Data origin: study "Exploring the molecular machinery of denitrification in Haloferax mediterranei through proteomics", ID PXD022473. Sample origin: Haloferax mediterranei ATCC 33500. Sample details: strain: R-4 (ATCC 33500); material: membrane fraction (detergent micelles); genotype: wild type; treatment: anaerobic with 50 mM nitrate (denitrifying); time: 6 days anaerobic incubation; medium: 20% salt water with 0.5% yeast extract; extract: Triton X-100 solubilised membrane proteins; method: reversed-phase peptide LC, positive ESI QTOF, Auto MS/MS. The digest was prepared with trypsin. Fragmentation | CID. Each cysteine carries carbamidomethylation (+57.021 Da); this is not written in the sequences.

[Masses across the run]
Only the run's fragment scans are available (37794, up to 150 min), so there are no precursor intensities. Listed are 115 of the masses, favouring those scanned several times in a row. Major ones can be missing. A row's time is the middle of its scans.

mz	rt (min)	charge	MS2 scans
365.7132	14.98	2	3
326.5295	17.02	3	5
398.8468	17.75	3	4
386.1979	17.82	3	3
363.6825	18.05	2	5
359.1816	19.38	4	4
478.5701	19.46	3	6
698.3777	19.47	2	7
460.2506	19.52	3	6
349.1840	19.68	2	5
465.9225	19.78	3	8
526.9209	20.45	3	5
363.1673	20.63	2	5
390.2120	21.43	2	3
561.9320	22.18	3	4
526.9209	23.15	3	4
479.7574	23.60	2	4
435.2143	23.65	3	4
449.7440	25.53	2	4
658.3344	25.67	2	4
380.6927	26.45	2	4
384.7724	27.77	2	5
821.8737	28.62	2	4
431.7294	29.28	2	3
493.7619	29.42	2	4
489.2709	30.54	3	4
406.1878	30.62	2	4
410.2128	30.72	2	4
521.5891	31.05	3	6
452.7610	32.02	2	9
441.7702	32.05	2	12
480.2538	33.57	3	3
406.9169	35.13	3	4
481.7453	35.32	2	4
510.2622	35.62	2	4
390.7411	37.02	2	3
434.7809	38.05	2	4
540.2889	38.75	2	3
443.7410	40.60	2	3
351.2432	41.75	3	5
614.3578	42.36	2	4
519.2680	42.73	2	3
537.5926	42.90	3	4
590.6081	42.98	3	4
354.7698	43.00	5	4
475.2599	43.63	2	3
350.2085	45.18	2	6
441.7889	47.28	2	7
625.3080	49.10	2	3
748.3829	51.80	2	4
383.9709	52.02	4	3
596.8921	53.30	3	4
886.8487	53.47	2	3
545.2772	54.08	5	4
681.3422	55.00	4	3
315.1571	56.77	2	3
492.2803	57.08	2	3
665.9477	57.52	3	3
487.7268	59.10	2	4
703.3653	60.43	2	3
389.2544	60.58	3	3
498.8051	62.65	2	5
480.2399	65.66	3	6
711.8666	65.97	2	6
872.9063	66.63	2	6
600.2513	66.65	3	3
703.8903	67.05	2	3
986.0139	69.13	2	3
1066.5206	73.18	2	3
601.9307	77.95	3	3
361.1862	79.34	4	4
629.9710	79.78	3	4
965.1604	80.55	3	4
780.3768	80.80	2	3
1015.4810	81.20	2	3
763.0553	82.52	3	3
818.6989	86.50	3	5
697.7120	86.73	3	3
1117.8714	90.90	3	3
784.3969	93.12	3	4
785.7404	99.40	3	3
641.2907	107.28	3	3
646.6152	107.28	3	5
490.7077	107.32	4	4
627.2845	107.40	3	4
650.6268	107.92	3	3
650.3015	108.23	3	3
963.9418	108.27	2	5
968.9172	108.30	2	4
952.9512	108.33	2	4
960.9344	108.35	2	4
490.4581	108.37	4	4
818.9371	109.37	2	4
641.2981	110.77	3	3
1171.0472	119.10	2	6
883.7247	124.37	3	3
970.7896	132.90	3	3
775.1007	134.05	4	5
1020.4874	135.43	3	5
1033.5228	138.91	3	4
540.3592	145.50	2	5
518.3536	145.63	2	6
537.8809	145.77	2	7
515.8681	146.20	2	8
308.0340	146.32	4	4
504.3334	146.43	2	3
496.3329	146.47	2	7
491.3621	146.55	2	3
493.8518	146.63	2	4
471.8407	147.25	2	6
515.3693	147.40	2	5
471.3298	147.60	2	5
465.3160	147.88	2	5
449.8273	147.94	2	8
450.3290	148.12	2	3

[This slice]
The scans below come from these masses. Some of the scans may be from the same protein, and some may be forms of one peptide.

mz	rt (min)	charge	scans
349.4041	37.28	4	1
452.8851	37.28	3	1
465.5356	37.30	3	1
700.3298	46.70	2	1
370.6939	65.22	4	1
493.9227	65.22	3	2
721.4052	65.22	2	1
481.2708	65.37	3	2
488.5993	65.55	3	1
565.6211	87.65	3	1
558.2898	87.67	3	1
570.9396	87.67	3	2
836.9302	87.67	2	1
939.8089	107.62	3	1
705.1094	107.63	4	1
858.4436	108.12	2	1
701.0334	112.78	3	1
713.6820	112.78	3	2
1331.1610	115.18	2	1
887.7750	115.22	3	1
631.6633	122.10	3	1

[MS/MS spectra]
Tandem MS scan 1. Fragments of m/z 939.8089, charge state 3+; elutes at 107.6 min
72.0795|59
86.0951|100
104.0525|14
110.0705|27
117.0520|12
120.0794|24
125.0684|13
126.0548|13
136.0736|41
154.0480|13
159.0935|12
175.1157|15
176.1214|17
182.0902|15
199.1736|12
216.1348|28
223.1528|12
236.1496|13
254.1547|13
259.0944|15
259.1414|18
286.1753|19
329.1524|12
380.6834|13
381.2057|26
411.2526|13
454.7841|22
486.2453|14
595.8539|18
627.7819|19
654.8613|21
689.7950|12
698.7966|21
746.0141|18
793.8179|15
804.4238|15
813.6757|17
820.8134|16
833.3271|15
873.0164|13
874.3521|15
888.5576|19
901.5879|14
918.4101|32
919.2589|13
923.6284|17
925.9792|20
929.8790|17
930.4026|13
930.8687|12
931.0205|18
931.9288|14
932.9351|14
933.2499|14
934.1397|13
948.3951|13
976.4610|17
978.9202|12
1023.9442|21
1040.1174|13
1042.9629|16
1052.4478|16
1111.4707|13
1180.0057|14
Peaks accounted for: 175.1157 y1+ +R, 454.7841 y8++, 654.8613 y12++, 804.4238 y15++ +EGI, 329.1524 b3+ +RDG, 948.3951 b8+, 1111.4707 b9+ +Y, 698.7966 b12++ +VEG, 1023.9442 b18++, 1052.4478 b19++ +G, 689.7950 b12-H2O++, 72.0795 V immonium, 86.0951 L/I immonium, 110.0705 H immonium, 120.0794 F immonium, 136.0736 Y immonium
Best match: RDGDDELFYVEGIGEDVHGVTLLLR [90%]

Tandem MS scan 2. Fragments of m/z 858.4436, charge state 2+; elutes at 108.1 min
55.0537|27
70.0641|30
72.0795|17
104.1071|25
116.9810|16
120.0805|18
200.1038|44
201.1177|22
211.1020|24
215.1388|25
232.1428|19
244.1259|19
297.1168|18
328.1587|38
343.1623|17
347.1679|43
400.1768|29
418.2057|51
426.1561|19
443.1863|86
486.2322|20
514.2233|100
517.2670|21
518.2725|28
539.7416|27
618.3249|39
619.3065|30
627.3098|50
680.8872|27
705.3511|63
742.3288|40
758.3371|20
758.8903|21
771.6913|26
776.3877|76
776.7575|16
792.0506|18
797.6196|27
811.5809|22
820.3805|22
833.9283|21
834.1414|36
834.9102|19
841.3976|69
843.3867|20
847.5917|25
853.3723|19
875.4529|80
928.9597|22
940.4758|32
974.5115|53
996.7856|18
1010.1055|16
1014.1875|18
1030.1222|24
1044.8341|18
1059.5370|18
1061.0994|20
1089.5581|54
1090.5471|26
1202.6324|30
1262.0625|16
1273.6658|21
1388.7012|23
Peaks accounted for: 232.1428 y2+ +GR, 347.1679 y3+ +D, 418.2057 y4+ +A, 517.2670 y5+ +V, 618.3249 y6+ +T, 705.3511 y7+ +S, 776.3877 y8+ +A, 875.4529 y9+ +V, 974.5115 y10+ +V, 1089.5581 y11+ +D, 1202.6324 y12+ +L, 1273.6658 y13+ +A, 1388.7012 y14+ +D, 758.8903 y15++ +Q, 200.1038 b2+ +[Carbamyl]-GV, 328.1587 b3+ +Q, 443.1863 b4+ +D, 514.2233 b5+ +A, 627.3098 b6+ +L, 742.3288 b7+ +D, 841.3976 b8+ +V, 940.4758 b9+ +V, 426.1561 b4-NH3+, 486.2322 a5+, 343.1623 int VQD, 72.0795 V immonium
Best match: [Carbamyl]-GVQDALDVVASTVADGR [90%]

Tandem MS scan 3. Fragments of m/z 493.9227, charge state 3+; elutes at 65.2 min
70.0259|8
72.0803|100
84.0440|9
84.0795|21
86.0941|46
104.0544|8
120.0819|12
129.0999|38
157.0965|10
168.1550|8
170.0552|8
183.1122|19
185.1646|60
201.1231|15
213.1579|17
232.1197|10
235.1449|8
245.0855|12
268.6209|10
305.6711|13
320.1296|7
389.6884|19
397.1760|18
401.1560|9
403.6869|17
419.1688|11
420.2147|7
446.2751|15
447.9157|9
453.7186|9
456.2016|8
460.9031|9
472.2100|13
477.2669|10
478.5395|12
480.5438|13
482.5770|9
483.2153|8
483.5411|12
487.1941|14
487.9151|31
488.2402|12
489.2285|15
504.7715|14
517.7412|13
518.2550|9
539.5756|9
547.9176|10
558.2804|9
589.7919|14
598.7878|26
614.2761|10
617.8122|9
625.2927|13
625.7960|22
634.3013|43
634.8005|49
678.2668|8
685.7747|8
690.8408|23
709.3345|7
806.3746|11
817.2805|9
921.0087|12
Peaks accounted for: none
Best match: no confident match

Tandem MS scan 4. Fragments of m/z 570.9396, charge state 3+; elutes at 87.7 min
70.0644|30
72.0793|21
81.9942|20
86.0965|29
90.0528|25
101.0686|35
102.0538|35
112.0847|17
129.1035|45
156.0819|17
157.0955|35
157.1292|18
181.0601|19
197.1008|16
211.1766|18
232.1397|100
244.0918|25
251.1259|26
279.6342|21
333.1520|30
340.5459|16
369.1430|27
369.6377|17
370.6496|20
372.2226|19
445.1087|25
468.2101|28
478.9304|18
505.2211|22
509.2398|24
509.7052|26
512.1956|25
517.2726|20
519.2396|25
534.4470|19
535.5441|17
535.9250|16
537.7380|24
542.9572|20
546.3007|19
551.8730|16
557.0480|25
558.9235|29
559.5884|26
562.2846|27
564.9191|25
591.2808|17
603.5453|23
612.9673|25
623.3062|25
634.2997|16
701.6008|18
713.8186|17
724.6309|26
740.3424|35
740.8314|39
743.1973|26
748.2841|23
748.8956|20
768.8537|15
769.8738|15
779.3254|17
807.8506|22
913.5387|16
Peaks accounted for: none
Best match: none found

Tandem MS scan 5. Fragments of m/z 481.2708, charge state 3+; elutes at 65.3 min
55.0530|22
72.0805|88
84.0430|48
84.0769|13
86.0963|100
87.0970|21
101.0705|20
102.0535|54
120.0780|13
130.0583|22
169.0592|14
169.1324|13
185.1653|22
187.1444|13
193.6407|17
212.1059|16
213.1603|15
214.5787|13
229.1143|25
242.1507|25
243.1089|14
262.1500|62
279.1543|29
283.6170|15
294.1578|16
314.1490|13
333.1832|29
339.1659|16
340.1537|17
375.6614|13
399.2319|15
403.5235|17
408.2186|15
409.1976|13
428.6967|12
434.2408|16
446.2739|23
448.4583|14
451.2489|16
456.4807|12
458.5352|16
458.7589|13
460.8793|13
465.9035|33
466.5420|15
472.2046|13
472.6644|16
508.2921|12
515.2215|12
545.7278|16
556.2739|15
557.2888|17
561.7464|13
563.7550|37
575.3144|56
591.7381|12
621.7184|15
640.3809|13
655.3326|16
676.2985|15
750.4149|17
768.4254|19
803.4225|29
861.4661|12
Peaks accounted for: 262.1500 y2+ +SR, 333.1832 y3+ +A, 446.2739 y4+ +L, 575.3144 y5+ +E, 803.4225 y7+ +EV, 458.7589 y8++ +I, 213.1603 b2+ +VL, 768.4254 b9+, 279.1543 y5-H2O++, 508.2921 b7-H2O+, 750.4149 b9-H2O+, 185.1653 a2+, 242.1507 int LAG, 243.1089 int AGGG, 72.0805 V immonium, 84.0430 E-H2O immonium, 86.0963 L/I immonium, 102.0535 E immonium
Best match: VLAGGGAIEVELASR [99%]

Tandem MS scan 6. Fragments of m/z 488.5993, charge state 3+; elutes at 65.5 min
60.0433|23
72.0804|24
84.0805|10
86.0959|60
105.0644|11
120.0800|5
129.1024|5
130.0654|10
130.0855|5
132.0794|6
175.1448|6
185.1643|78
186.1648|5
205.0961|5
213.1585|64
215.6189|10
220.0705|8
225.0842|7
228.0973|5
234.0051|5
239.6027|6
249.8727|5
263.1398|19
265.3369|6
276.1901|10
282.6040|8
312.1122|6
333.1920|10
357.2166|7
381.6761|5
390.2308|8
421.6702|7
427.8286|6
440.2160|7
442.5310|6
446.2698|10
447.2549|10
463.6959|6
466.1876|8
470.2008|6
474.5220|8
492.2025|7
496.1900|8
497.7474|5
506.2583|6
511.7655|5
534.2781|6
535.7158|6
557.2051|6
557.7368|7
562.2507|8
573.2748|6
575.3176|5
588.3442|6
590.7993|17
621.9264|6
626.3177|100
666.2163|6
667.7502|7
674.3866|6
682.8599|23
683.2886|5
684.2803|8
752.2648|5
Against scan 5, the neutral mass is about 21.99 Da heavier. Shared peaks include that scan's b2+, y3+, y4+ and y5+.
Peaks accounted for: 333.1920 y3+ +ASR, 446.2698 y4+ +L, 575.3176 y5+ +E, 674.3866 y6+ +V, 590.7993 y12++, 626.3177 y13++ +A, 682.8599 y14++ +L, 213.1585 b2+ +VL, 185.1643 a2+, 60.0433 S immonium, 72.0804 V immonium, 86.0959 L/I immonium
Best match: VLAGGGAIEVELASR, carrying a sodium ion in place of a proton (+21.982 Da) at an undetermined site [90%]

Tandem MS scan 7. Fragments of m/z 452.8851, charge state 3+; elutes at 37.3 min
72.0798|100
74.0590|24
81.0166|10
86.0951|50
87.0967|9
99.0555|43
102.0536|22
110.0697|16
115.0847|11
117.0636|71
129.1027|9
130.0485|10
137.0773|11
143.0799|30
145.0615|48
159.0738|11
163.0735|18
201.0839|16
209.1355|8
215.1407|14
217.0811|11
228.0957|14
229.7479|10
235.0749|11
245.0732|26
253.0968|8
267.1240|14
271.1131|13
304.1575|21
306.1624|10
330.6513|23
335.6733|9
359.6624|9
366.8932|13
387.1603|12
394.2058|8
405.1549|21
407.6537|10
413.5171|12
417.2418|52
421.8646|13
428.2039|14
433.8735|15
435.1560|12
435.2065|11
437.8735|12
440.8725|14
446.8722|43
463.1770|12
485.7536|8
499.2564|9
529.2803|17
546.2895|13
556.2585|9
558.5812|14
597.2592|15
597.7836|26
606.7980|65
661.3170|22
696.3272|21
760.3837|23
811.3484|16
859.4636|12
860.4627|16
Peaks accounted for: 304.1575 y2+ +ER, 417.2418 y3+ +L, 546.2895 y4+ +E, 661.3170 y5+ +D, 760.3837 y6+ +V, 859.4636 y7+ +V, 606.7980 y10++ +TDH, 145.0615 b2+ +GS, 597.2592 b6+, 696.3272 b7+ +V, 811.3484 b8+ +D, 597.7836 y10-H2O++, 228.0957 b3-H2O+, 117.0636 a2+, 446.8722 precursor-H2O+++, 217.0811 int TD, 72.0798 V immonium, 74.0590 T immonium, 86.0951 L/I immonium, 102.0536 E immonium, 110.0697 H immonium, 87.0967 L/I immonium iso1
Best match: GSTDHVVDELER [99%]

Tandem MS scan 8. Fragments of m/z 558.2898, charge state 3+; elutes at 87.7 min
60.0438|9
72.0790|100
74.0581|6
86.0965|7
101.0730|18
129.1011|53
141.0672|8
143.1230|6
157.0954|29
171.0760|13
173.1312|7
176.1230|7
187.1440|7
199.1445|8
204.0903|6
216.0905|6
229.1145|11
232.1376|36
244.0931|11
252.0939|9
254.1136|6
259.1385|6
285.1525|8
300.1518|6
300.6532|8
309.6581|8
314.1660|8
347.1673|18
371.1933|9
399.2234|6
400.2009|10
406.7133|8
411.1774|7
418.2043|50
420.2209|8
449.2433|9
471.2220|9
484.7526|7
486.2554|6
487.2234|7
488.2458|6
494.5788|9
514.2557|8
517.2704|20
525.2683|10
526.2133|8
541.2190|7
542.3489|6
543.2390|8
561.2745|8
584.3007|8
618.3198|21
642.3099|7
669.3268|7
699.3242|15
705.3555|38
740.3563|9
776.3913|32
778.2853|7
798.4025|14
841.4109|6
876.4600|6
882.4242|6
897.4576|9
Compared with scan 2, the neutral mass is about 43.03 Da lighter. Shared peaks include that scan's y2+, y3+, y4+, y5+, y6+, y7+ and y8+. Moved by the same mass: that scan's b9+ to 897.4576.
Peaks accounted for: 232.1376 y2+ +GR, 347.1673 y3+ +D, 418.2043 y4+ +A, 517.2704 y5+ +V, 259.1385 y5++, 618.3198 y6+ +T, 309.6581 y6++, 705.3555 y7+ +S, 776.3913 y8+ +A, 157.0954 b2+ +GV, 285.1525 b3+ +Q, 471.2220 b5+ +DA, 584.3007 b6+ +L, 699.3242 b7+ +D, 798.4025 b8+ +V, 897.4576 b9+ +V, 400.2009 y4-H2O+, 300.6532 y6-H2O++, 129.1011 a2+, 199.1445 int VV, 244.0931 int QD, 300.1518 int DAL, 399.2234 int ALDV, 60.0438 S immonium, 72.0790 V immonium, 86.0965 L/I immonium
Best match: GVQDALDVVASTVADGR [99%]

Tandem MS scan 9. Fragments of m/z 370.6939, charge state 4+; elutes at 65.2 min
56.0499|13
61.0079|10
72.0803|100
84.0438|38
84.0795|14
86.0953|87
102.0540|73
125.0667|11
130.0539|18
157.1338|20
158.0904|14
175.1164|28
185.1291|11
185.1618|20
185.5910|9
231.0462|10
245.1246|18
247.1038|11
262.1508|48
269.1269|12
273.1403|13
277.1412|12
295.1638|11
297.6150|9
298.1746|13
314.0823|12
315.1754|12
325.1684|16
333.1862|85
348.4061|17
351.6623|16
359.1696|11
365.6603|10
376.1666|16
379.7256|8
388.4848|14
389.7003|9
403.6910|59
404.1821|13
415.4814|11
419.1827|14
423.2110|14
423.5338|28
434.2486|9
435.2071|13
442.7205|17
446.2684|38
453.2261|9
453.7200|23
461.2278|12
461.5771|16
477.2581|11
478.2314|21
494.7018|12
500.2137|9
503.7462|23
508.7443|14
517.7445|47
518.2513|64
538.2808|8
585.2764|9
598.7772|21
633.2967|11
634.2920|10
Peaks accounted for: 175.1164 y1+ +R, 262.1508 y2+ +S, 333.1862 y3+ +A, 446.2684 y4+ +L, 598.7772 y12++, 634.2920 y13++ +A, 158.0904 y1-NH3+, 245.1246 y2-NH3+, 315.1754 y3-H2O+, 185.1618 a2+, 72.0803 V immonium, 84.0438 E-H2O immonium, 86.0953 L/I immonium, 102.0540 E immonium
Best match: VLAGGGAIEVELASR plus a calcium ion in place of two protons (+37.947 Da), site not determined [40%]; or other [60%]

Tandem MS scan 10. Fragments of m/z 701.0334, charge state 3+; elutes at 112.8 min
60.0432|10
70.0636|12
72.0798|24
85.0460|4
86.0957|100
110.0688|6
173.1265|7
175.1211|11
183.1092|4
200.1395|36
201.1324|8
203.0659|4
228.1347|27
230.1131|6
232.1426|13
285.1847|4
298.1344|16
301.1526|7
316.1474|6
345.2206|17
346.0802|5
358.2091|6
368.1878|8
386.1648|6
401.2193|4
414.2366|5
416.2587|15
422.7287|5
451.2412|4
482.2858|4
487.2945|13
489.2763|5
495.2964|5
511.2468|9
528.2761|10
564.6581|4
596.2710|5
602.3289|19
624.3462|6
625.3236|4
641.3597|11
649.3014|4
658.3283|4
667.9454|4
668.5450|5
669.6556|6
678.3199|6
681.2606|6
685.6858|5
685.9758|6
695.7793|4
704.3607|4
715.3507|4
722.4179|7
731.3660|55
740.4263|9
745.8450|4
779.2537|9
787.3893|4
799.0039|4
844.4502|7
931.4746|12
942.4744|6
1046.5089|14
Peaks accounted for: 175.1211 y1+ +R, 232.1426 y2+ +G, 345.2206 y3+ +L, 416.2587 y4+ +A, 487.2945 y5+ +A, 602.3289 y6+ +D, 731.3660 y7+ +E, 844.4502 y8+ +I, 422.7287 y8++, 931.4746 y9+ +S, 1046.5089 y10+ +D, 625.3236 y19+++, 228.1347 b2+ +NI, 528.2761 b6+, 641.3597 b7+ +I, 740.4263 b8+ +V, 942.4744 b10+ +SD, 368.1878 b4-H2O+, 511.2468 b6-NH3+, 624.3462 b7-NH3+, 722.4179 b8-H2O+, 200.1395 a2+, 203.0659 int SD, 230.1131 int TGA, 316.1474 int SDL, 60.0432 S immonium, 72.0798 V immonium, 86.0957 L/I immonium
Best match: NITGAAIVSDLDSIEDAALGR [99%]

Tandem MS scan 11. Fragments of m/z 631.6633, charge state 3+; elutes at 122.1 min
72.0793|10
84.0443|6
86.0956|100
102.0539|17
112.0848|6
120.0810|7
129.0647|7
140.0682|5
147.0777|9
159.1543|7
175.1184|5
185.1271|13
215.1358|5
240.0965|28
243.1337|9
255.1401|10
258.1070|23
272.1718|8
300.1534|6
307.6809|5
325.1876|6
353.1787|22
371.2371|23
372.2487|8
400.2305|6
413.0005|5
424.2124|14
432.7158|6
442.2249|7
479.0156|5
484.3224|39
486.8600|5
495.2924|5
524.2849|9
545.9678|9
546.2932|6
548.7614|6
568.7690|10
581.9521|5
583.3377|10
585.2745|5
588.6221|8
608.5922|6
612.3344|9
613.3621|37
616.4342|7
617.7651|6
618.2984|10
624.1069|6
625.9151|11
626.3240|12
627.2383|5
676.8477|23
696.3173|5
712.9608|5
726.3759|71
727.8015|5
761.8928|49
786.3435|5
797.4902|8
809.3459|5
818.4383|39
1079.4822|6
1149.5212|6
Peaks accounted for: 175.1184 y1+ +R, 272.1718 y2+ +P, 371.2371 y3+ +V, 484.3224 y4+ +L, 613.3621 y5+ +E, 797.4902 y7+ +AL, 612.3344 y11++, 676.8477 y12++ +E, 726.3759 y13++ +V, 761.8928 y14++ +A, 818.4383 y15++ +L, 258.1070 b2+ +EQ, 442.2249 b4+ +LA, 240.0965 b2-H2O+, 353.1787 b3-H2O+, 424.2124 b4-H2O+, 1079.4822 b10-NH3+, 1149.5212 b11-H2O+, 102.0539 a1+, 185.1271 int LA, 243.1337 int LE, 300.1534 int AVE, 72.0793 V immonium, 84.0443 E-H2O immonium, 86.0956 L/I immonium, 112.0848 R-NH3 immonium, 120.0810 F immonium
Best match: EQLAVEAFADALELVPR, carrying a sodium ion in place of a proton (+21.982 Da) at an undetermined site [90%]

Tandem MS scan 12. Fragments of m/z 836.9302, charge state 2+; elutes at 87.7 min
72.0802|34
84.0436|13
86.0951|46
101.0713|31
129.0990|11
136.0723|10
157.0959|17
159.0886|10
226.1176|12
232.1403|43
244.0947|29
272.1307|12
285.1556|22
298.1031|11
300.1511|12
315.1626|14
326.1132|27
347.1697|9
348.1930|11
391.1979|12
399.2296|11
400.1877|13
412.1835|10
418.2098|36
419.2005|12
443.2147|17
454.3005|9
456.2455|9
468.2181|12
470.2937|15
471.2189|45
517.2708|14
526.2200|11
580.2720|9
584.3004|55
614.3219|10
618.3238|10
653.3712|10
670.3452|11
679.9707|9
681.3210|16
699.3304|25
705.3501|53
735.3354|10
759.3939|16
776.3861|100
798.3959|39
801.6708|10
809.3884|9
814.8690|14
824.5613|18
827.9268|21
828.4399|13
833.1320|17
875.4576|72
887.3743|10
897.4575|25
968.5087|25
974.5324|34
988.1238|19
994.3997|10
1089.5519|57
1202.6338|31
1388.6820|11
Same neutral mass as scan 8, at another charge and at about the same time. The peaks in common include that scan's b9+, y2+, y3+, y4+, y5+, y6+, y7+ and y8+.
Peaks accounted for: 232.1403 y2+ +GR, 347.1697 y3+ +D, 418.2098 y4+ +A, 517.2708 y5+ +V, 618.3238 y6+ +T, 705.3501 y7+ +S, 776.3861 y8+ +A, 875.4576 y9+ +V, 974.5324 y10+ +V, 1089.5519 y11+ +D, 1202.6338 y12+ +L, 1388.6820 y14+ +DA, 157.0959 b2+ +GV, 285.1556 b3+ +Q, 400.1877 b4+ +D, 471.2189 b5+ +A, 584.3004 b6+ +L, 699.3304 b7+ +D, 798.3959 b8+ +V, 897.4575 b9+ +V, 968.5087 b10+ +A, 681.3210 b7-H2O+, 827.9268 precursor-H2O++, 244.0947 int QD, 72.0802 V immonium, 84.0436 Q-NH3 immonium, 86.0951 L/I immonium, 101.0713 Q immonium
Best match: GVQDALDVVASTVADGR [99%]

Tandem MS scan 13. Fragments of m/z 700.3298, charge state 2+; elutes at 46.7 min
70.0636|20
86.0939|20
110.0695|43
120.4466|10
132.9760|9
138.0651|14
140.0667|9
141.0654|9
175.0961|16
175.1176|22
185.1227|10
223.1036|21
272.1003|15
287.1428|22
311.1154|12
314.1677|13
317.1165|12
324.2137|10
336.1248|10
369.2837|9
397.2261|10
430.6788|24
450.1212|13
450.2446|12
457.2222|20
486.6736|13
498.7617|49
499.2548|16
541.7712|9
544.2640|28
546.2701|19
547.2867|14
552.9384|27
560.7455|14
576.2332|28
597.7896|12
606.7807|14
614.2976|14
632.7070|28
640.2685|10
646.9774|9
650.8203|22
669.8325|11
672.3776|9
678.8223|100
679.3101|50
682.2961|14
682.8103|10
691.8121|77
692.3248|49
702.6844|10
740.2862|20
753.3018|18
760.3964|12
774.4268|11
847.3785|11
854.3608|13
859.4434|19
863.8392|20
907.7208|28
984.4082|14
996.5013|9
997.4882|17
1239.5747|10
Peaks accounted for: none
Best match: unidentified

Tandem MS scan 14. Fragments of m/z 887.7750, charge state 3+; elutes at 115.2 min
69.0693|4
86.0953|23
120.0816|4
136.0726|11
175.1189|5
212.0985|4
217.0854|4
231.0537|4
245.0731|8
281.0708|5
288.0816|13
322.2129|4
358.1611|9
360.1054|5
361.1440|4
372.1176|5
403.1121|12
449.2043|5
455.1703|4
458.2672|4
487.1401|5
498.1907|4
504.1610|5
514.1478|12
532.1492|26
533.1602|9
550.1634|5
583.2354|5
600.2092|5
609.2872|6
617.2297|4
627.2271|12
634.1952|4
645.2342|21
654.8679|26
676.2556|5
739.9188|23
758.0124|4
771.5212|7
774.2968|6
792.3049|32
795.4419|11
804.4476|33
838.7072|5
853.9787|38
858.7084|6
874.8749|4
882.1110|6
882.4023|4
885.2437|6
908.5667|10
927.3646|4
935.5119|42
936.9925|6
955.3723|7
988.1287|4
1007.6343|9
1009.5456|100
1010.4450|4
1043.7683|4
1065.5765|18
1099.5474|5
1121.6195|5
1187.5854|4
Relative to scan 1, this peptide measures about 156.10 Da lighter. The peaks in common include scan 1's y1+ and y12++. Moved by the same mass: that scan's b8+ to 792.3049 (b7+ here), b9+ to 955.3723 (b8+ here).
Peaks accounted for: 175.1189 y1+ +R, 771.5212 y7+, 908.5667 y8+ +H, 1007.6343 y9+ +V, 654.8679 y12++ +GED, 739.9188 y14++ +GI, 804.4476 y15++ +E, 853.9787 y16++ +V, 935.5119 y17++ +Y, 1065.5765 y19++ +LF, 288.0816 b3+ +DGD, 403.1121 b4+ +D, 532.1492 b5+ +E, 645.2342 b6+ +L, 792.3049 b7+ +F, 955.3723 b8+ +Y, 795.4419 y15-H2O++, 514.1478 b5-H2O+, 627.2271 b6-H2O+, 774.2968 b7-H2O+, 504.1610 a5+, 882.1110 precursor-NH3+++, 358.1611 int DEL, 360.1054 int DDE, 449.2043 int YVEG, 86.0953 L/I immonium, 120.0816 F immonium
Best match: DGDDELFYVEGIGEDVHGVTLLLR [99%]

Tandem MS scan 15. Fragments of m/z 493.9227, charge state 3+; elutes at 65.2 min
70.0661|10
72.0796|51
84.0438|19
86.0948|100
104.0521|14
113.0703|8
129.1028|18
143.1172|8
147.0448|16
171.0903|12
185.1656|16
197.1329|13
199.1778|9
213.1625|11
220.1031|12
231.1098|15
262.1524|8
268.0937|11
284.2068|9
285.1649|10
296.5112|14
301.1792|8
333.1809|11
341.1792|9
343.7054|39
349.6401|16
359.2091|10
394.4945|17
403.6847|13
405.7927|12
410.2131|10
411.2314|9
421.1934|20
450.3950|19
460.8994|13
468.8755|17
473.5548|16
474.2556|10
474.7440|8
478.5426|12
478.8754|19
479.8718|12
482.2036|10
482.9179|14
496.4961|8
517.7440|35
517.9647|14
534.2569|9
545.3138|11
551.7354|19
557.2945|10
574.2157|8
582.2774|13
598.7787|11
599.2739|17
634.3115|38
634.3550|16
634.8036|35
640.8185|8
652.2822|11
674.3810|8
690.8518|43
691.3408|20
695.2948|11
Peaks accounted for: none
Best match: unassigned

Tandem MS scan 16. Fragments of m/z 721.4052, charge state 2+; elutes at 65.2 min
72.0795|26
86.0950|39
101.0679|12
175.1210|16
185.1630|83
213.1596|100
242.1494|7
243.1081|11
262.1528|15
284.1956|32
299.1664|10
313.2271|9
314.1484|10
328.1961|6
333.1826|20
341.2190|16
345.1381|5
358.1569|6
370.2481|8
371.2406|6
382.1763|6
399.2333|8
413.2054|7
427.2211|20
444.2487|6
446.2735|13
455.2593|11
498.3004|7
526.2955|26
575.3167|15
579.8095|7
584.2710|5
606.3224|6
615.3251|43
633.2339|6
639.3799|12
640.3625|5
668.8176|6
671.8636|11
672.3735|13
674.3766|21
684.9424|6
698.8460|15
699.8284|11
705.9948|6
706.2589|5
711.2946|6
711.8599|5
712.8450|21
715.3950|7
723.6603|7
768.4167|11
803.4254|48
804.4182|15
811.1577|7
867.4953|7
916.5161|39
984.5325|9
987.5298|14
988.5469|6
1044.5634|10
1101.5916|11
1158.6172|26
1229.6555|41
The same neutral mass as scan 5, at another charge and at about the same time. The peaks in common include scan 5's b2+, b9+, y2+, y3+, y4+, y5+ and y7+.
Peaks accounted for: 175.1210 y1+ +R, 262.1528 y2+ +S, 333.1826 y3+ +A, 446.2735 y4+ +L, 575.3167 y5+ +E, 674.3766 y6+ +V, 803.4254 y7+ +E, 916.5161 y8+ +I, 987.5298 y9+ +A, 1044.5634 y10+ +G, 1101.5916 y11+ +G, 1158.6172 y12+ +G, 579.8095 y12++, 1229.6555 y13+ +A, 615.3251 y13++, 671.8636 y14++ +L, 213.1596 b2+ +VL, 284.1956 b3+ +A, 341.2190 b4+ +G, 455.2593 b6+ +GG, 526.2955 b7+ +A, 639.3799 b8+ +I, 768.4167 b9+ +E, 867.4953 b10+ +V, 606.3224 y13-H2O++, 185.1630 a2+, 498.3004 a7+, 242.1494 int LAG, 243.1081 int AGGG, 72.0795 V immonium, 86.0950 L/I immonium
Best match: VLAGGGAIEVELASR [99%]

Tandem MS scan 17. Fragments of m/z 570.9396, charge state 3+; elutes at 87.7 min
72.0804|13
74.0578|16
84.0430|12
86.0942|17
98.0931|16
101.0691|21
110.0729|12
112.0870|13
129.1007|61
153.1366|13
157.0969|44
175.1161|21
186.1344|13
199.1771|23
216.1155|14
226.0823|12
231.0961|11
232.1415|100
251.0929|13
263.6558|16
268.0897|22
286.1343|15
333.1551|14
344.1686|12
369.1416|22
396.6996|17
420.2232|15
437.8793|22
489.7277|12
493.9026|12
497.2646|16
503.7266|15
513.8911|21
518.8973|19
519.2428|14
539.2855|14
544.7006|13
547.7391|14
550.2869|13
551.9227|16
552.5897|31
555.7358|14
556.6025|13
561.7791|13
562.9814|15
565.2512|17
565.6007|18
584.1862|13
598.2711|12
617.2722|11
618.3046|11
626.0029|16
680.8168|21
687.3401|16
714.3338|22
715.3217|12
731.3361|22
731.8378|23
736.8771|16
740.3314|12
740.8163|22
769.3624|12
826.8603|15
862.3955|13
Peaks accounted for: none
Best match: no confident match

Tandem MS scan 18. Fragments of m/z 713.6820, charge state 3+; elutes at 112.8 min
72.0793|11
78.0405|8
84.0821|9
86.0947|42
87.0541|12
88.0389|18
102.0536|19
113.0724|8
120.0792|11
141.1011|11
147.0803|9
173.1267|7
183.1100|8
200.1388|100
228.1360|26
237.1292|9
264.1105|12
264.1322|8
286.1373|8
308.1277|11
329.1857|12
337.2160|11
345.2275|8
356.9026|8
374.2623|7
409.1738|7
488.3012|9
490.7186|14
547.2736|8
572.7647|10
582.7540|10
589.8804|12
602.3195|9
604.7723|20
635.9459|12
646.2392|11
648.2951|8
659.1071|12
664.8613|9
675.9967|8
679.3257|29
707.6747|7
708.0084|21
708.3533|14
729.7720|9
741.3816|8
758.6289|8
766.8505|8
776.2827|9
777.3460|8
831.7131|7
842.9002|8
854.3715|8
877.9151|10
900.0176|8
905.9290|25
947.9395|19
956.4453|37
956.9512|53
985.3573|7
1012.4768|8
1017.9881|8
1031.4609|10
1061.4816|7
Peaks accounted for: none
Best match: unassigned

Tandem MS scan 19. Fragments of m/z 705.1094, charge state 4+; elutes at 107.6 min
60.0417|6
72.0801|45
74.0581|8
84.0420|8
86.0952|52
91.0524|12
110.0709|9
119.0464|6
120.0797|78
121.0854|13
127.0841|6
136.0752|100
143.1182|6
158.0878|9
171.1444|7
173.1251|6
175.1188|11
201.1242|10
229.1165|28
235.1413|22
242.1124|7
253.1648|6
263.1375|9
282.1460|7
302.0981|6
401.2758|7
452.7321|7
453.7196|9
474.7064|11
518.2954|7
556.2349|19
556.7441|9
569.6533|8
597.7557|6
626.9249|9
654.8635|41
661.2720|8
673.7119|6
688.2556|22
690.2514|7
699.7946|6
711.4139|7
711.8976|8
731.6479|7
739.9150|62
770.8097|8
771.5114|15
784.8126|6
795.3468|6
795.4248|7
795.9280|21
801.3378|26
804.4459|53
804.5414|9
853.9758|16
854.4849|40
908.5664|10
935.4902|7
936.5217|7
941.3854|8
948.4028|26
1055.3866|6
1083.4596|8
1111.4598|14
The same neutral mass as scan 1, in a different charge state and at about the same time. The peaks in common include scan 1's b8+, b9+, y1+ and y12++.
Peaks accounted for: 175.1188 y1+ +R, 771.5114 y7+, 908.5664 y8+ +H, 654.8635 y12++, 711.4139 y13++ +I, 739.9150 y14++ +G, 804.4459 y15++ +E, 853.9758 y16++ +V, 569.6533 y16+++, 935.4902 y17++ +Y, 688.2556 b6+, 801.3378 b7+ +L, 948.4028 b8+ +F, 474.7064 b8++, 1111.4598 b9+ +Y, 556.2349 b9++, 795.4248 y15-H2O++, 795.9280 y15-NH3++, 201.1242 int VT, 229.1165 int VE, 263.1375 int YV, 302.0981 int GED, 72.0801 V immonium, 86.0952 L/I immonium, 110.0709 H immonium, 120.0797 F immonium, 136.0752 Y immonium
Best match: RDGDDELFYVEGIGEDVHGVTLLLR [90%]

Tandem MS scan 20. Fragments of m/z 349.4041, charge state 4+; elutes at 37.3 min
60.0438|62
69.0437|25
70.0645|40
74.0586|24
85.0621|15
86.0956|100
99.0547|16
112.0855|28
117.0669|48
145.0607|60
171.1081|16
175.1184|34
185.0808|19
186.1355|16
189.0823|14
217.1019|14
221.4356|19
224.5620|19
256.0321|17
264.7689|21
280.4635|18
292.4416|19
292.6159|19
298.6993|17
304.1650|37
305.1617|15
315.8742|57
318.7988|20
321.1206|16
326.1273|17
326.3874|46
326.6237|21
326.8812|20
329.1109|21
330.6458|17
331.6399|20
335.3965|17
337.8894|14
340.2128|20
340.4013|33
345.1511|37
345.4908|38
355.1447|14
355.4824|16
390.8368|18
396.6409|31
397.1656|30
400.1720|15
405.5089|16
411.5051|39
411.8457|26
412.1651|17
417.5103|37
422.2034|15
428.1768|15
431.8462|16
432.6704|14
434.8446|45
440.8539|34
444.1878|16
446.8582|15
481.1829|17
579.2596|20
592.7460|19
Peaks accounted for: none
Best match: no peptide assigned

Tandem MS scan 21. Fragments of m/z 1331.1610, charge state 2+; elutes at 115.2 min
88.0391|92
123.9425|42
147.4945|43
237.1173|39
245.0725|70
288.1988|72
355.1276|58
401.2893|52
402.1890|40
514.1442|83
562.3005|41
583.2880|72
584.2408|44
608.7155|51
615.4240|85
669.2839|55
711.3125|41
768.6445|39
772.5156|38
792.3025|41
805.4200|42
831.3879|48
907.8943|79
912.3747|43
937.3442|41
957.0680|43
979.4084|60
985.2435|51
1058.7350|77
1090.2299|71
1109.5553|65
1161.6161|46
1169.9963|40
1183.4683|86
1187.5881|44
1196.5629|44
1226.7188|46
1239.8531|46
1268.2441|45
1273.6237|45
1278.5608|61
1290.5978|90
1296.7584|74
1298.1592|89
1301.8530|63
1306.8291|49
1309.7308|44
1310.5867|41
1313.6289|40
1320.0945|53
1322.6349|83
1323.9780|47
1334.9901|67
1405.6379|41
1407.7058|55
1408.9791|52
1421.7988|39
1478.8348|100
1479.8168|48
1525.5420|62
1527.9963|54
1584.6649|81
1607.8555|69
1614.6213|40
Peaks accounted for: 288.1988 y2+ +LR, 401.2893 y3+ +L, 615.4240 y5+ +TL, 1421.7988 y13+, 1478.8348 y14+ +G, 1607.8555 y15+ +E, 1187.5881 y21++, 1273.6237 y23++ +GD, 792.3025 b7+, 1183.4683 b10+ +YVE, 514.1442 b5-H2O+, 937.3442 b8-H2O+, 88.0391 a1+, 1322.6349 precursor-NH3++
Best match: DGDDELFYVEGIGEDVHGVTLLLR [90%]

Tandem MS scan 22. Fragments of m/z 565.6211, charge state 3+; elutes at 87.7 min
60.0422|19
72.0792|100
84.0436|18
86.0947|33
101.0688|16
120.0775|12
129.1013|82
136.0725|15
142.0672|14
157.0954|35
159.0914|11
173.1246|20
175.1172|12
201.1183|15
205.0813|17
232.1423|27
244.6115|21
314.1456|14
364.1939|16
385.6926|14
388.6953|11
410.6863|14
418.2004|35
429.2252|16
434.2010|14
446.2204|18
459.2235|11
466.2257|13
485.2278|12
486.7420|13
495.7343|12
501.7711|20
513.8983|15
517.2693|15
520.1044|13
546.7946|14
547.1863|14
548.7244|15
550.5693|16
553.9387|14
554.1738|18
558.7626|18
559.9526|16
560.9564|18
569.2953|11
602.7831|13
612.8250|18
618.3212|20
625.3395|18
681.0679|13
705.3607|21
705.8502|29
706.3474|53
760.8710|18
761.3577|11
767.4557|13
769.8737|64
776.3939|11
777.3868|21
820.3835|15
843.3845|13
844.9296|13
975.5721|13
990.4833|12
Against scan 8, the neutral mass is about 21.99 Da heavier. Recurring here: scan 8's b2+, y2+, y4+, y5+, y6+, y7+ and y8+. Shifted by that mass: that scan's b8+ to 820.3835.
Peaks accounted for: 175.1172 y1+ +R, 232.1423 y2+ +G, 418.2004 y4+ +AD, 517.2693 y5+ +V, 618.3212 y6+ +T, 705.3607 y7+ +S, 776.3939 y8+ +A, 388.6953 y8++, 612.8250 y12++, 705.8502 y14++ +DA, 769.8737 y15++ +Q, 157.0954 b2+ +GV, 820.3835 b8+, 990.4833 b10+ +VA, 429.2252 y9-H2O++, 760.8710 y15-H2O++, 761.3577 y15-NH3++, 129.1013 a2+, 72.0792 V immonium, 84.0436 Q-NH3 immonium, 86.0947 L/I immonium
Best match: GVQDALDVVASTVADGR plus a sodium ion in place of a proton (+21.982 Da), site not determined [90%]

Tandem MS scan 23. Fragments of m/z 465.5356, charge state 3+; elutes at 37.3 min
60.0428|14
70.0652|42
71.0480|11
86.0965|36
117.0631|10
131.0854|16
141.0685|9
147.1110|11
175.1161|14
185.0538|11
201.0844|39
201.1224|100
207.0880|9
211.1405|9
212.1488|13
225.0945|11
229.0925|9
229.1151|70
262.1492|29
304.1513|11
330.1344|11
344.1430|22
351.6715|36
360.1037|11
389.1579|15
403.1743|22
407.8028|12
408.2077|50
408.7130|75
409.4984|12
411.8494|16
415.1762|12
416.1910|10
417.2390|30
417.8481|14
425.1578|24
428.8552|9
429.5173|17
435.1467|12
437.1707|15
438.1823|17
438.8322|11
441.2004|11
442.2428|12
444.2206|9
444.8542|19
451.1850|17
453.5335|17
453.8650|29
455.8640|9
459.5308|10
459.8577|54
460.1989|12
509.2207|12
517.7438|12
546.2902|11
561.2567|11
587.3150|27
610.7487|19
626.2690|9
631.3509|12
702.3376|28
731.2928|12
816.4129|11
Peaks accounted for: none
Best match: no reliable match

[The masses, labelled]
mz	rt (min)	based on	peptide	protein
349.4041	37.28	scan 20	unassigned	-
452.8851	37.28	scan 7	GSTDHVVDELER	thsB
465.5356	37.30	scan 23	unassigned	-
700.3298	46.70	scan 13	unassigned	-
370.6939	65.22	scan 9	VLAGGGAIEVELASR + a calcium ion in place of two protons (+37.947 Da) (site open) (only a guess)	thsB, if the peptide is right
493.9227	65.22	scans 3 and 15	unassigned	-
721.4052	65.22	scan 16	VLAGGGAIEVELASR	thsB
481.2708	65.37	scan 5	VLAGGGAIEVELASR	thsB
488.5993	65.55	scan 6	VLAGGGAIEVELASR + a sodium ion in place of a proton (+21.982 Da) (site open)	thsB
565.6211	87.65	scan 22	GVQDALDVVASTVADGR, carrying a sodium ion in place of a proton (+21.982 Da) at an undetermined site	thsB
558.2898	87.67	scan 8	GVQDALDVVASTVADGR	thsB
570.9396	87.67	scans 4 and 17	unassigned	-
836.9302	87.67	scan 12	GVQDALDVVASTVADGR	thsB
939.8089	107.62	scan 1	RDGDDELFYVEGIGEDVHGVTLLLR	thsB
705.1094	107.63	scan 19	RDGDDELFYVEGIGEDVHGVTLLLR	thsB
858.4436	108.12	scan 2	[Carbamyl]-GVQDALDVVASTVADGR	thsB
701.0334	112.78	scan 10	NITGAAIVSDLDSIEDAALGR	thsB
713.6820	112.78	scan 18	unassigned	-
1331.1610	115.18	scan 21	DGDDELFYVEGIGEDVHGVTLLLR	thsB
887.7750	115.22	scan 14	DGDDELFYVEGIGEDVHGVTLLLR	thsB
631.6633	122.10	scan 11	EQLAVEAFADALELVPR with a sodium ion in place of a proton (+21.982 Da) (unlocalised)	thsB

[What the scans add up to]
- Scans 1, 2, 5, 6, 7, 8, 10, 11, 12, 14, 16, 19, 21 and 22: 7 peptides of Thermosome, beta subunit (thsB, I3R1P8). These scans cover residues 329-349, 354-422 and 434-450 of its 554 residues. Scan 9 may belong here too.